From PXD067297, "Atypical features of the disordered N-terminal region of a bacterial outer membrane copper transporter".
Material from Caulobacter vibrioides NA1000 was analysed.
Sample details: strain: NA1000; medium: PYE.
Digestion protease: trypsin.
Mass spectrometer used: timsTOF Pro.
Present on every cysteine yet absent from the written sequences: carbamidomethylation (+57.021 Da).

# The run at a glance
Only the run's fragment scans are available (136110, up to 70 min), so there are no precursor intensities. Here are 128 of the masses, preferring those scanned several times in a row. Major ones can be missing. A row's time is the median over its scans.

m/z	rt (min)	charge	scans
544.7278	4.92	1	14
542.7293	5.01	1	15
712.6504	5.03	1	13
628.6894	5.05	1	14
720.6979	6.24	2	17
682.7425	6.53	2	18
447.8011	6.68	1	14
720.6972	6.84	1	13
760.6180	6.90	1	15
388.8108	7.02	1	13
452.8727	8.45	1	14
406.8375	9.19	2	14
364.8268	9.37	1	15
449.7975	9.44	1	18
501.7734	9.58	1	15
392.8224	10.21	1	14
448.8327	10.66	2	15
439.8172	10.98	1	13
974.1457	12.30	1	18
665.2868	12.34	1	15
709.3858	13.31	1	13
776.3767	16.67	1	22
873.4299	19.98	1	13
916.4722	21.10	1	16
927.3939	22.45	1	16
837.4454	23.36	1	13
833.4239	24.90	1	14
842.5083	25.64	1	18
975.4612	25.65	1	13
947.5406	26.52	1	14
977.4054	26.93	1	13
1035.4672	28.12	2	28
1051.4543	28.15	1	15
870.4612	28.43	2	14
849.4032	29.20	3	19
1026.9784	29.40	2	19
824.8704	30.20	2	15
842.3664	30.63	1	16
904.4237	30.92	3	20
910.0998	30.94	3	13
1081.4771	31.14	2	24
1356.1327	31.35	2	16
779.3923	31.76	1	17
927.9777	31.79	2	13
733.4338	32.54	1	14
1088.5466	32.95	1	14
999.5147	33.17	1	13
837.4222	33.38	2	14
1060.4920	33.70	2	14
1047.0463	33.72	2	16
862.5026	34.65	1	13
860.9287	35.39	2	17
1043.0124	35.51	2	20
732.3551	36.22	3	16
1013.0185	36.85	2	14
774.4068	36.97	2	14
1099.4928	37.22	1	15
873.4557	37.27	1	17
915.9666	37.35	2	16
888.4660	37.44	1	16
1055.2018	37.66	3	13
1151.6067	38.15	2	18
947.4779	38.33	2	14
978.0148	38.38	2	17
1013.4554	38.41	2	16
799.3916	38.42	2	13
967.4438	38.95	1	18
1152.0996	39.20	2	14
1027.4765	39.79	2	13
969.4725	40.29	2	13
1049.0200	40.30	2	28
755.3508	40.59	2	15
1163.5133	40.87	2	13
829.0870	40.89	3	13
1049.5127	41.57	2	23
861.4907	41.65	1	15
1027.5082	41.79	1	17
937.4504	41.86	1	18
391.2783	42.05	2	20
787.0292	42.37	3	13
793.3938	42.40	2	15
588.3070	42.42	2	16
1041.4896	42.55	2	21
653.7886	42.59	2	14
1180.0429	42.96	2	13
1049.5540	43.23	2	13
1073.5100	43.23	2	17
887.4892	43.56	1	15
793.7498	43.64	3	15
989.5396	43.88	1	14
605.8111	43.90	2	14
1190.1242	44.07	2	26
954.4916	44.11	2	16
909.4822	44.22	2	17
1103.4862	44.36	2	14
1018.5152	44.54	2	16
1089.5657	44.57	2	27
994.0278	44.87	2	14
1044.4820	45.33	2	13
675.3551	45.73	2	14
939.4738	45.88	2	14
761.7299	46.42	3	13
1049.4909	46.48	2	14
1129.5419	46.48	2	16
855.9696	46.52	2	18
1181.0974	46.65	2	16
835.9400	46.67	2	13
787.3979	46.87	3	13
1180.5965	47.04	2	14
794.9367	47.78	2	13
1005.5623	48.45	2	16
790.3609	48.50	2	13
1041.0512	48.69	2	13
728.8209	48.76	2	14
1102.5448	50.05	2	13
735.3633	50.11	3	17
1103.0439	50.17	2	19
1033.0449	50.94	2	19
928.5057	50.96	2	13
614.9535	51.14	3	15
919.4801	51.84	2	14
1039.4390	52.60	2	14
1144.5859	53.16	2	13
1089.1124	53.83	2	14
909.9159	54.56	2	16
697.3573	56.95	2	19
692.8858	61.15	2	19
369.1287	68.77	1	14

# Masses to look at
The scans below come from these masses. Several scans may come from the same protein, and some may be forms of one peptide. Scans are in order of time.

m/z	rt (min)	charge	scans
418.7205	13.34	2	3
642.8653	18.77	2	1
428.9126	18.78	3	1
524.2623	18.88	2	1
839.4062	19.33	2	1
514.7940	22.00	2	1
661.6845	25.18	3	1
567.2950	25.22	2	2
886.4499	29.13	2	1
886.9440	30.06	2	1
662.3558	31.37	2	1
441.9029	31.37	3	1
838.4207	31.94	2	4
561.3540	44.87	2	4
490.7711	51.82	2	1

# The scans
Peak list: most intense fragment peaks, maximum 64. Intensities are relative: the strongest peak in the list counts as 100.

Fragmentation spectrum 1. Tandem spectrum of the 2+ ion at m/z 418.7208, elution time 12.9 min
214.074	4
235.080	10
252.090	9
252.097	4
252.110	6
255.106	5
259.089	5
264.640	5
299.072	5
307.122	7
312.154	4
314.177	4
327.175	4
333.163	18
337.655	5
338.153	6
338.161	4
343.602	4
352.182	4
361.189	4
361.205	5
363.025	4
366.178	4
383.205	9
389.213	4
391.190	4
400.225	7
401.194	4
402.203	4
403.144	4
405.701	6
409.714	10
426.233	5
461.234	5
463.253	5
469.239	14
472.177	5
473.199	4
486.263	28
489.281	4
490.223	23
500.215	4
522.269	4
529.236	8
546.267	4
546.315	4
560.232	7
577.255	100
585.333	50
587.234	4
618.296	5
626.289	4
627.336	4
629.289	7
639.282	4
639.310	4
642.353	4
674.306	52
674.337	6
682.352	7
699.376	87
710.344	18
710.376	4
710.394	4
Best match: HNVPVDR (highly likely, 95%)
Source protein: TolB protein (CCNA_00115, A0A0H3C2S9)
Ion assignments: 389.21 (y3+), 486.26 (y4+), 585.33 (y5+), 699.38 (y6+), 252.11 (b2+), 469.24 (y4-NH3+), 682.35 (y6-NH3+), 235.08 (b2-NH3+), 333.16 (b3-H2O+), 409.71 (precursor-H2O++), 312.15 (int PVD)

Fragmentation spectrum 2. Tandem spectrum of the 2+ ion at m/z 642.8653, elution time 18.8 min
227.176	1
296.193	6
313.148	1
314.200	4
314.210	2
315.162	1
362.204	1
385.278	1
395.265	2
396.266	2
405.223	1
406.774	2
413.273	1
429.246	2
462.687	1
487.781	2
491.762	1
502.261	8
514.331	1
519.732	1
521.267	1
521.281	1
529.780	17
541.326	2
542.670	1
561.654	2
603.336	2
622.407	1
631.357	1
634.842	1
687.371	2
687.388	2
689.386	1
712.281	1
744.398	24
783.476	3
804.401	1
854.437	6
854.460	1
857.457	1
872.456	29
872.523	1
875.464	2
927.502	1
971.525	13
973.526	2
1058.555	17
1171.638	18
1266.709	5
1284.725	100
Best match: IISVQGGKPTER (almost certain, 99%)
Source protein: Cytidine deaminase (CCNA_03107, A0A0H3CBF2)
Ion assignments: 502.26 (y4+), 687.37 (y6+), 744.40 (y7+), 872.46 (y8+), 971.53 (y9+), 1058.56 (y10+), 529.78 (y10++), 1171.64 (y11+), 227.18 (b2+), 314.21 (b3+), 413.27 (b4+), 541.33 (b5+), 783.48 (b8+), 854.44 (y8-H2O+), 521.27 (y10-NH3++), 296.19 (b3-H2O+), 395.27 (b4-H2O+), 385.28 (a4+), 1284.73 (precursor+)

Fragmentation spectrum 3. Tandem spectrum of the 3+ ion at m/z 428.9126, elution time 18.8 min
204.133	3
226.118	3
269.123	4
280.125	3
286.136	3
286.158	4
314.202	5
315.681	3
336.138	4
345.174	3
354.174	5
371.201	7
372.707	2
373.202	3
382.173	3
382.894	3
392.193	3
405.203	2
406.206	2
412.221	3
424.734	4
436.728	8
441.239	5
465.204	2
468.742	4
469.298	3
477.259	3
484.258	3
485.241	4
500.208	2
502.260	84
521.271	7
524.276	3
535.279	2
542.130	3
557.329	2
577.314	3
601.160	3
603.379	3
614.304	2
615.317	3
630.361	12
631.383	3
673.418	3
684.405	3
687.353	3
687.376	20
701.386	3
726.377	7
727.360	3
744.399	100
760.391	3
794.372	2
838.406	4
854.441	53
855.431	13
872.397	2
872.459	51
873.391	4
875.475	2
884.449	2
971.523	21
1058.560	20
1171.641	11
Same neutral mass as scan 2, at another charge and at about the same time. Shared peaks include scan 2's b3+, y4+, y6+, y7+, y8+, y9+, y10+ and y11+.
Best match: IISVQGGKPTER (almost certain, 99%)
Source protein: Cytidine deaminase (CCNA_03107, A0A0H3CBF2)
Ion assignments: 405.20 (y3+), 502.26 (y4+), 630.36 (y5+), 315.68 (y5++), 687.38 (y6+), 744.40 (y7+), 372.71 (y7++), 872.46 (y8+), 436.73 (y8++), 971.52 (y9+), 1058.56 (y10+), 1171.64 (y11+), 314.20 (b3+), 484.26 (y4-H2O+), 485.24 (y4-NH3+), 726.38 (y7-H2O+), 727.36 (y7-NH3+), 854.44 (y8-H2O+), 855.43 (y8-NH3+), 477.26 (y9-H2O++), 521.27 (y10-NH3++), 577.31 (y11-H2O++), 371.20 (int QGGK)

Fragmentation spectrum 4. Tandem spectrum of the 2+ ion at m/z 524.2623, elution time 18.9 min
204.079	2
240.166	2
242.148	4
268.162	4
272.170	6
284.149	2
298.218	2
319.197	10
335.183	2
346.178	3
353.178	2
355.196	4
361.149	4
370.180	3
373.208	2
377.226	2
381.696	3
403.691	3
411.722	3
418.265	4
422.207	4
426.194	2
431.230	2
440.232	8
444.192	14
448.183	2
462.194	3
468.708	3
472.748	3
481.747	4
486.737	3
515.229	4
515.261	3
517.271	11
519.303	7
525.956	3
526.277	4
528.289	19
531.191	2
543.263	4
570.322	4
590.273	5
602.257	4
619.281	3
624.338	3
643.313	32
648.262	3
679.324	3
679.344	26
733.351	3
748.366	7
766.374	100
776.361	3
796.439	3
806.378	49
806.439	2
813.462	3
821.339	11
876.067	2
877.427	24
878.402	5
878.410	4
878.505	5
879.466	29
Best match: GLAYDQQPR (almost certain, 98%)
Source protein: TolB protein (CCNA_00115, A0A0H3C2S9)
Ion assignments: 272.17 (y2+), 528.29 (y4+), 643.31 (y5+), 806.38 (y6+), 403.69 (y6++), 877.43 (y7+), 242.15 (b3+), 776.36 (b7+), 515.26 (precursor-H2O++)

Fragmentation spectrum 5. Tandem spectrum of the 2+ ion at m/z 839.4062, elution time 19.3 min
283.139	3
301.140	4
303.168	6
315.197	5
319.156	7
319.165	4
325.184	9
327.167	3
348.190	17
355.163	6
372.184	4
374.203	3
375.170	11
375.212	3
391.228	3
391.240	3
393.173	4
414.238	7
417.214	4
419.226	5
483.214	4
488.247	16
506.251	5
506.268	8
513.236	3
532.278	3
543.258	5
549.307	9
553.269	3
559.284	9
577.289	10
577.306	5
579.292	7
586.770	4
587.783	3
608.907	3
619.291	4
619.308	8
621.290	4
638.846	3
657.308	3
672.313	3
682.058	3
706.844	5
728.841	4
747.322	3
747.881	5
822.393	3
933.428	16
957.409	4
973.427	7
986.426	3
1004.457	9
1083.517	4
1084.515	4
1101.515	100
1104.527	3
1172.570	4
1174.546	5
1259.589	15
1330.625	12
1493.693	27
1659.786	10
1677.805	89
Best match: ALYASAPAADGAGKDDGK (almost certain, 99%)
Source protein: TolB protein (CCNA_00115, A0A0H3C2S9)
Ion assignments: 319.17 (y3+), 619.31 (y6+), 933.43 (y10+), 1004.46 (y11+), 1101.52 (y12+), 1172.57 (y13+), 586.77 (y13++), 1259.59 (y14+), 1330.63 (y15+), 1493.69 (y16+), 348.19 (b3+), 419.23 (b4+), 506.27 (b5+), 577.31 (b6+), 1083.52 (y12-H2O+), 621.29 (y14-H2O++), 657.31 (y15-NH3++), 488.25 (b5-H2O+), 559.28 (b6-H2O+), 728.84 (b16-H2O++), 549.31 (a6+), 1677.81 (precursor+), 327.17 (int ASAP), 355.16 (int PAAD), 1084.52 (y12-H2O+ M+1)

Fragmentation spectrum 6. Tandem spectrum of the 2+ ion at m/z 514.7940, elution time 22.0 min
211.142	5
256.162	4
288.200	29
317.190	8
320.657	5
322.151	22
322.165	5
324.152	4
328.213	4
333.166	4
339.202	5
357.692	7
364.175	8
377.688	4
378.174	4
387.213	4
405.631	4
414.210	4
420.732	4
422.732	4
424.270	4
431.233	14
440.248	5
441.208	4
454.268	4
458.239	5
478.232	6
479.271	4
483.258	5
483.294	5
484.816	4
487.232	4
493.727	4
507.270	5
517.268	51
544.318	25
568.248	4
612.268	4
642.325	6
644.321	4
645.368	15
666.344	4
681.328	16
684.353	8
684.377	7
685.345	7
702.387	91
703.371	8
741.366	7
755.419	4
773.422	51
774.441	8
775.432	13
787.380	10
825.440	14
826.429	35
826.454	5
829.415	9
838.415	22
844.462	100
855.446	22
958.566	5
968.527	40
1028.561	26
Best match: ALAAGTINAAR (almost certain, 99%)
Source protein: TolB protein (CCNA_00115, A0A0H3C2S9)
Ion assignments: 317.19 (y3+), 431.23 (y4+), 544.32 (y5+), 645.37 (y6+), 702.39 (y7+), 773.42 (y8+), 387.21 (y8++), 844.46 (y9+), 422.73 (y9++), 479.27 (y10++), 256.16 (b3+), 414.21 (y4-NH3+), 684.38 (y7-H2O+), 755.42 (y8-H2O+), 826.45 (y9-H2O+)

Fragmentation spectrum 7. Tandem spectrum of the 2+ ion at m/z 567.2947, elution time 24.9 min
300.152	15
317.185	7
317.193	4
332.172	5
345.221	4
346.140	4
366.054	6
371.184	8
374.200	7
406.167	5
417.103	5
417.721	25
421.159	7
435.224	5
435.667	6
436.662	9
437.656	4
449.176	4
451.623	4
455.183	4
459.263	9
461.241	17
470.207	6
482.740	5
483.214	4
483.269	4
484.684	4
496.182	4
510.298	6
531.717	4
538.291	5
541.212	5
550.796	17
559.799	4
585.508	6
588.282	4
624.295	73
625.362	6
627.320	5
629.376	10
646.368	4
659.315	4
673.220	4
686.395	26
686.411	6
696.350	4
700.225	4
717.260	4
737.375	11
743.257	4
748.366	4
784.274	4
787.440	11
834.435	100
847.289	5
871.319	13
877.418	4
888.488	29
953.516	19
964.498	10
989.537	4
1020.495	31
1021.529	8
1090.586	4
Best match: LGEPIYAADGK (almost certain, 99%)
Source protein: TolB protein (CCNA_00115, A0A0H3C2S9)
Ion assignments: 461.24 (y5+), 624.30 (y6+), 737.38 (y7+), 834.44 (y8+), 417.72 (y8++), 1020.50 (y10+), 300.15 (b3+), 510.30 (b5+)

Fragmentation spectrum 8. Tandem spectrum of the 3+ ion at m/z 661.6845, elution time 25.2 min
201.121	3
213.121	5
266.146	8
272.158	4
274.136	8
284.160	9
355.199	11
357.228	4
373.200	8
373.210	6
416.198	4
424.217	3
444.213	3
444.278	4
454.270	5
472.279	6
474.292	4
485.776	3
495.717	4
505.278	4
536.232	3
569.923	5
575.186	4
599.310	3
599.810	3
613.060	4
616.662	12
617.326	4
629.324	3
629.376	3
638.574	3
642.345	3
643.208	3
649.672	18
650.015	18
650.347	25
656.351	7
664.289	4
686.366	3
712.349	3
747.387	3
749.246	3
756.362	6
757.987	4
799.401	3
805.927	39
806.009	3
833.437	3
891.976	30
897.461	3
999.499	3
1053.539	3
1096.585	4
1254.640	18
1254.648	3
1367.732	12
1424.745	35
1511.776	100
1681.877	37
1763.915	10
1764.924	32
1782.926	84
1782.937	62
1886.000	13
Best match: VTTAVSGLGGSVRPTPSPDGK (highly likely, 90%)
Source protein: TolB protein (CCNA_00115, A0A0H3C2S9)
Ion assignments: 599.31 (y12++), 1254.65 (y13+), 1367.73 (y14+), 1424.75 (y15+), 1511.78 (y16+), 805.93 (y17++), 1681.88 (y18+), 1782.94 (y19+), 891.98 (y19++), 201.12 (b2+), 373.21 (b4+), 472.28 (b5+), 747.39 (y16-H2O++), 1764.92 (y19-H2O+), 284.16 (b3-H2O+), 355.20 (b4-H2O+), 454.27 (b5-H2O+), 599.81 (y12++ M+1)

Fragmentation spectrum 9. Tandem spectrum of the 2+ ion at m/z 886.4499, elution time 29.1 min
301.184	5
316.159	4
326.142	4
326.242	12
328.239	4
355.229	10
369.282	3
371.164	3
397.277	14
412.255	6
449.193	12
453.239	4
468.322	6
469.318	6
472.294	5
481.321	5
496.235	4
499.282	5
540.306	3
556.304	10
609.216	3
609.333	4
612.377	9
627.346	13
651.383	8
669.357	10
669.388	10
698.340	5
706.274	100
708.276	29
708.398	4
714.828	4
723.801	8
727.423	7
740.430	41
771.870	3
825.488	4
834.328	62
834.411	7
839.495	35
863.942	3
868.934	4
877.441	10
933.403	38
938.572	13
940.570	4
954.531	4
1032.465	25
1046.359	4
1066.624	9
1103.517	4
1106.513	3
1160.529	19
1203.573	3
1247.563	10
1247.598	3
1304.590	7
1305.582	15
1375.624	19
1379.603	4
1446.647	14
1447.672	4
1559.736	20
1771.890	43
Best match: VLIAAGSGAVVQPCGGCR (almost certain, 99%)
Source protein: Cytidine deaminase (CCNA_03107, A0A0H3CBF2)
Ion assignments: 449.19 (y4+), 609.22 (y5+), 706.27 (y6+), 834.33 (y7+), 933.40 (y8+), 1032.47 (y9+), 1103.52 (y10+), 1160.53 (y11+), 1247.56 (y12+), 1304.59 (y13+), 1375.62 (y14+), 1446.65 (y15+), 1559.74 (y16+), 326.24 (b3+), 397.28 (b4+), 468.32 (b5+), 612.38 (b7+), 669.39 (b8+), 740.43 (b9+), 839.50 (b10+), 938.57 (b11+), 1066.62 (b12+), 714.83 (y15-H2O++), 771.87 (y16-NH3++), 651.38 (b8-H2O+), 877.44 (precursor-H2O++), 1771.89 (precursor+)

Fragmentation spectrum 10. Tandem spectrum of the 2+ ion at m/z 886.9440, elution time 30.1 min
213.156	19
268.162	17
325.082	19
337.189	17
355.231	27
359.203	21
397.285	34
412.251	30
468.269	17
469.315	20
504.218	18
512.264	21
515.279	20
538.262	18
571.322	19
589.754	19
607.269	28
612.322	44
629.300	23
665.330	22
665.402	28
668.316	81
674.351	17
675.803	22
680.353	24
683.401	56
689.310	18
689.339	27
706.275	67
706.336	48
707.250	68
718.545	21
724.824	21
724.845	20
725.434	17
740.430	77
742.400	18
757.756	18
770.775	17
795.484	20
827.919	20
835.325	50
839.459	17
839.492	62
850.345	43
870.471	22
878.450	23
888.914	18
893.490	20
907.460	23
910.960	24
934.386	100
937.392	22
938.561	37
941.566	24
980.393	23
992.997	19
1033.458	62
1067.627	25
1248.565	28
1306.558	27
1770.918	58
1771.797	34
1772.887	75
Relative to scan 9, the neutral mass is about 0.99 Da heavier. Recurring here: scan 9's b4+, b9+, b10+, b11+ and y6+. Moved by the same mass: that scan's b12+ to 1067.63, y7+ to 835.33, y8+ to 934.39, y9+ to 1033.46, y12+ to 1248.57.
Best match: VLIAAGSGAVVQ(+0.98)PCGGCR (more likely than not, 80%); or other (less likely, 20%)
Source protein: Cytidine deaminase (CCNA_03107, A0A0H3CBF2), if the peptide is right
Ion assignments: 706.28 (y6+), 835.33 (y7+), 934.39 (y8+), 1033.46 (y9+), 1248.57 (y12+), 213.16 (b2+), 397.29 (b4+), 740.43 (b9+), 839.49 (b10+), 938.56 (b11+), 1067.63 (b12+), 1772.89 (precursor+)

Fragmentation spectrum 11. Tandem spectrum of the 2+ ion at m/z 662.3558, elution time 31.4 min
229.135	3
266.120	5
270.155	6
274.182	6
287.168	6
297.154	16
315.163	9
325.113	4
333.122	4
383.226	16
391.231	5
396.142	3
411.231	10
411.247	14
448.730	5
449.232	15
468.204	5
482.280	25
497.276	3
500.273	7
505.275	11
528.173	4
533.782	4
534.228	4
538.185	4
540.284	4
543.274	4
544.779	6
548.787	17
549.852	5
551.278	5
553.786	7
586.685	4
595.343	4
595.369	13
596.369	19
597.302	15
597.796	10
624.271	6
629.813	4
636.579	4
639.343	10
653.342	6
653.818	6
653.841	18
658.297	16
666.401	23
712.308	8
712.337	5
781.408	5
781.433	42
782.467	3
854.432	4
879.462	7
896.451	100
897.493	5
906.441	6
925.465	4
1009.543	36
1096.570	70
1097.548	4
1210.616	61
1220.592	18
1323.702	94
Best match: INSLDDALAHVR (almost certain, 99%)
Source protein: TolB protein (CCNA_00115, A0A0H3C2S9)
Ion assignments: 411.25 (y3+), 482.28 (y4+), 595.37 (y5+), 666.40 (y6+), 781.43 (y7+), 896.45 (y8+), 448.73 (y8++), 1009.54 (y9+), 505.28 (y9++), 1096.57 (y10+), 548.79 (y10++), 1210.62 (y11+), 315.16 (b3+), 543.27 (b5+), 658.30 (b6+), 540.28 (y10-NH3++), 597.30 (y11-NH3++), 297.15 (b3-H2O+), 411.23 (b4-NH3+), 712.31 (b7-NH3+), 287.17 (a3+), 653.34 (precursor-H2O++), 653.84 (precursor-NH3++), 1323.70 (precursor+)

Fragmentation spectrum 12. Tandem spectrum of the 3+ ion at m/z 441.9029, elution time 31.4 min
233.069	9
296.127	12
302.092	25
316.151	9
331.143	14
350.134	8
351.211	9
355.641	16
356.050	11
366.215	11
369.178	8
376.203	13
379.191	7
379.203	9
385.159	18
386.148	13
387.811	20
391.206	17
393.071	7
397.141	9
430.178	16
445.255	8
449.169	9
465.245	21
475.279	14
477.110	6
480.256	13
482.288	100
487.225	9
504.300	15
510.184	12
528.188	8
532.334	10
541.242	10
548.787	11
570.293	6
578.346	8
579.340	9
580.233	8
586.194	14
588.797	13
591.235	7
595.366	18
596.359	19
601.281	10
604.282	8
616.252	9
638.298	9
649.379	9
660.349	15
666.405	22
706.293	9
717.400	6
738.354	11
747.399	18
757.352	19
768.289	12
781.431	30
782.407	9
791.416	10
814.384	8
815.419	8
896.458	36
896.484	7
Same neutral mass as scan 11, in a different charge state and at about the same time. Shared peaks include that scan's y4+, y5+, y6+, y7+, y8+ and y10++.
Best match: INSLDDALAHVR (almost certain, 99%)
Source protein: TolB protein (CCNA_00115, A0A0H3C2S9)
Ion assignments: 482.29 (y4+), 595.37 (y5+), 666.41 (y6+), 781.43 (y7+), 896.46 (y8+), 548.79 (y10++), 578.35 (y5-NH3+), 649.38 (y6-NH3+), 316.15 (int SLD)

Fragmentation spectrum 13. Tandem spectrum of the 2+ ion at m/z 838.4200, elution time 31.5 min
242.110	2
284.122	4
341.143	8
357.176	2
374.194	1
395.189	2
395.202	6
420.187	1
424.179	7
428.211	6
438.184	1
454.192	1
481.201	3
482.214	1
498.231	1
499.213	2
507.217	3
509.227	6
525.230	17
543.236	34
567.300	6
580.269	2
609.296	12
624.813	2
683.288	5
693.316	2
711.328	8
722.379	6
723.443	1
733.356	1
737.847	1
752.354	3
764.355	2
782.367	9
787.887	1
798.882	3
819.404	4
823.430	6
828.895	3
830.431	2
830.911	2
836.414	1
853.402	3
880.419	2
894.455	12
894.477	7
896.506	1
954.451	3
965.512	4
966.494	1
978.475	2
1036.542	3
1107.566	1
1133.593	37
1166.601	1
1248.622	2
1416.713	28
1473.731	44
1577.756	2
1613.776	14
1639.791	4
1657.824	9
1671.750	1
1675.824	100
Best match: TTGPADPAAATIVDGYR (almost certain, 99%)
Source protein: Methyltransferase (CCNA_02339, A0A0H3C9K3)
Ion assignments: 395.20 (y3+), 609.30 (y5+), 722.38 (y6+), 823.43 (y7+), 894.48 (y8+), 965.51 (y9+), 1036.54 (y10+), 1133.59 (y11+), 567.30 (y11++), 1248.62 (y12+), 624.81 (y12++), 1416.71 (y14+), 1473.73 (y15+), 787.89 (y16++), 357.18 (b4+), 428.21 (b5+), 543.24 (b6+), 711.33 (b8+), 782.37 (b9+), 853.40 (b10+), 954.45 (b11+), 1166.60 (b13+), 242.11 (b3-H2O+), 525.23 (b6-H2O+), 693.32 (b8-H2O+), 764.36 (b9-H2O+), 1675.82 (precursor+), 284.12 (int PAD), 341.14 (int GPAD)

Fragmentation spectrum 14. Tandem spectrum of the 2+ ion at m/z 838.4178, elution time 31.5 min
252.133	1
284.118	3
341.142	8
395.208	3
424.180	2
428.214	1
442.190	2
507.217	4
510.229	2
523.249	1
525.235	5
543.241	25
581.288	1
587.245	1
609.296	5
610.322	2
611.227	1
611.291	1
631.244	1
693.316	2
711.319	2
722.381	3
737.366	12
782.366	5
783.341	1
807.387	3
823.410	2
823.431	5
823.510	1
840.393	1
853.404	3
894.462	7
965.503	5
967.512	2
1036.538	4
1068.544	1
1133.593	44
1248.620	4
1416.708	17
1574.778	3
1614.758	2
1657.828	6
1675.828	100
Same precursor as scan 13 and at about the same time. The peaks in common include scan 13's y6+, y7+, y8+, y9+, y10+, y11+, y12+ and y14+.
Best match: TTGPADPAAATIVDGYR (almost certain, 99%)
Source protein: Methyltransferase (CCNA_02339, A0A0H3C9K3)
Ion assignments: 510.23 (y4+), 609.30 (y5+), 722.38 (y6+), 823.43 (y7+), 894.46 (y8+), 965.50 (y9+), 1036.54 (y10+), 1133.59 (y11+), 1248.62 (y12+), 1416.71 (y14+), 737.37 (y15++), 1574.78 (y16+), 428.21 (b5+), 543.24 (b6+), 782.37 (b9+), 853.40 (b10+), 693.32 (b8-H2O+), 1675.83 (precursor+), 341.14 (int GPAD), 523.25 (int PADPAA)

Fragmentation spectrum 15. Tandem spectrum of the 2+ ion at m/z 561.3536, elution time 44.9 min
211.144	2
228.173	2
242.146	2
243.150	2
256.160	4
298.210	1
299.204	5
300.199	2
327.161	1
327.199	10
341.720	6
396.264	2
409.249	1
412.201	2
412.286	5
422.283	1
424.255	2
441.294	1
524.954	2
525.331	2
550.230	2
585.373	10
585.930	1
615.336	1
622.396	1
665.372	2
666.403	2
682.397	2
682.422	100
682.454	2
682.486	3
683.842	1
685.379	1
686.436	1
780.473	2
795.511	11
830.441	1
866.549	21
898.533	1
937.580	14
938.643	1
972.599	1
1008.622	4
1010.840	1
Best match: IAAALPPLLSR (almost certain, 99%)
Source protein: Cytidine deaminase (CCNA_03107, A0A0H3CBF2)
Ion assignments: 585.37 (y5+), 682.42 (y6+), 341.72 (y6++), 795.51 (y7+), 866.55 (y8+), 937.58 (y9+), 1008.62 (y10+), 327.20 (b4+), 422.28 (b5-H2O+), 228.17 (a3+), 211.14 (int LP)

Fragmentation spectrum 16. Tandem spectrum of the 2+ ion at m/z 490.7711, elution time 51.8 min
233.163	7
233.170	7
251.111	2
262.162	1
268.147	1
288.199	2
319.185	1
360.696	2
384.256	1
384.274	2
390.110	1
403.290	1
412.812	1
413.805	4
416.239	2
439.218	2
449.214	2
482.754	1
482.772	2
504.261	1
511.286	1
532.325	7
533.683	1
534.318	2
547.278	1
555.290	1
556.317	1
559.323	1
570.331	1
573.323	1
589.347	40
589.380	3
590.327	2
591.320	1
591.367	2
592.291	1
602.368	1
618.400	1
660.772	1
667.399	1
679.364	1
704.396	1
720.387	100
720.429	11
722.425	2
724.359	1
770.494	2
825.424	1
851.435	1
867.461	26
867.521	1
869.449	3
Best match: LFMGMLLR (almost certain, 98%)
Source protein: Polyketide cyclase-dehydrase/lipid transport protein (CCNA_00493, A0A0H3C5J0)
Ion assignments: 288.20 (y2+), 532.33 (y4+), 589.35 (y5+), 720.39 (y6+), 360.70 (y6++), 867.46 (y7+), 449.21 (b4+), 384.26 (y3-NH3+), 233.16 (a2+)

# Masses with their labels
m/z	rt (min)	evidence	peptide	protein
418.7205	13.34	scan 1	HNVPVDR	TolB protein (A0A0H3C2S9)
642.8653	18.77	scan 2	IISVQGGKPTER	Cytidine deaminase (A0A0H3CBF2)
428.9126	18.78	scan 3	IISVQGGKPTER	Cytidine deaminase (A0A0H3CBF2)
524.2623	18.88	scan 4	GLAYDQQPR	TolB protein (A0A0H3C2S9)
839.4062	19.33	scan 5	ALYASAPAADGAGKDDGK	TolB protein (A0A0H3C2S9)
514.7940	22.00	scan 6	ALAAGTINAAR	TolB protein (A0A0H3C2S9)
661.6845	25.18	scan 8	VTTAVSGLGGSVRPTPSPDGK	TolB protein (A0A0H3C2S9)
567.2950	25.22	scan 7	LGEPIYAADGK	TolB protein (A0A0H3C2S9)
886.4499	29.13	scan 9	VLIAAGSGAVVQPCGGCR	Cytidine deaminase (A0A0H3CBF2)
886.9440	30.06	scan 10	VLIAAGSGAVVQ(+0.98)PCGGCR (uncertain)	Cytidine deaminase (A0A0H3CBF2), if the peptide is right
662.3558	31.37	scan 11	INSLDDALAHVR	TolB protein (A0A0H3C2S9)
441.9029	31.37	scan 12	INSLDDALAHVR	TolB protein (A0A0H3C2S9)
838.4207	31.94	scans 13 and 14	TTGPADPAAATIVDGYR	Methyltransferase (A0A0H3C9K3)
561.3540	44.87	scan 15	IAAALPPLLSR	Cytidine deaminase (A0A0H3CBF2)
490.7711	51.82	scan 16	LFMGMLLR	Polyketide cyclase-dehydrase/lipid transport protein (A0A0H3C5J0)

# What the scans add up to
- Scans 1, 4, 5, 6, 7, 8, 11 and 12: 7 peptides of TolB protein (CCNA_00115, A0A0H3C2S9). These scans cover residues 104-112, 207-217, 254-274, 640-657, 818-829, 888-894 and 1012-1022 of its 1109 residues.
- Scans 2, 3, 9 and 15: 3 peptides of Cytidine deaminase (CCNA_03107, A0A0H3CBF2). These scans cover residues 14-24, 82-99 and 112-123 of its 140 residues. Scan 10 may belong here too.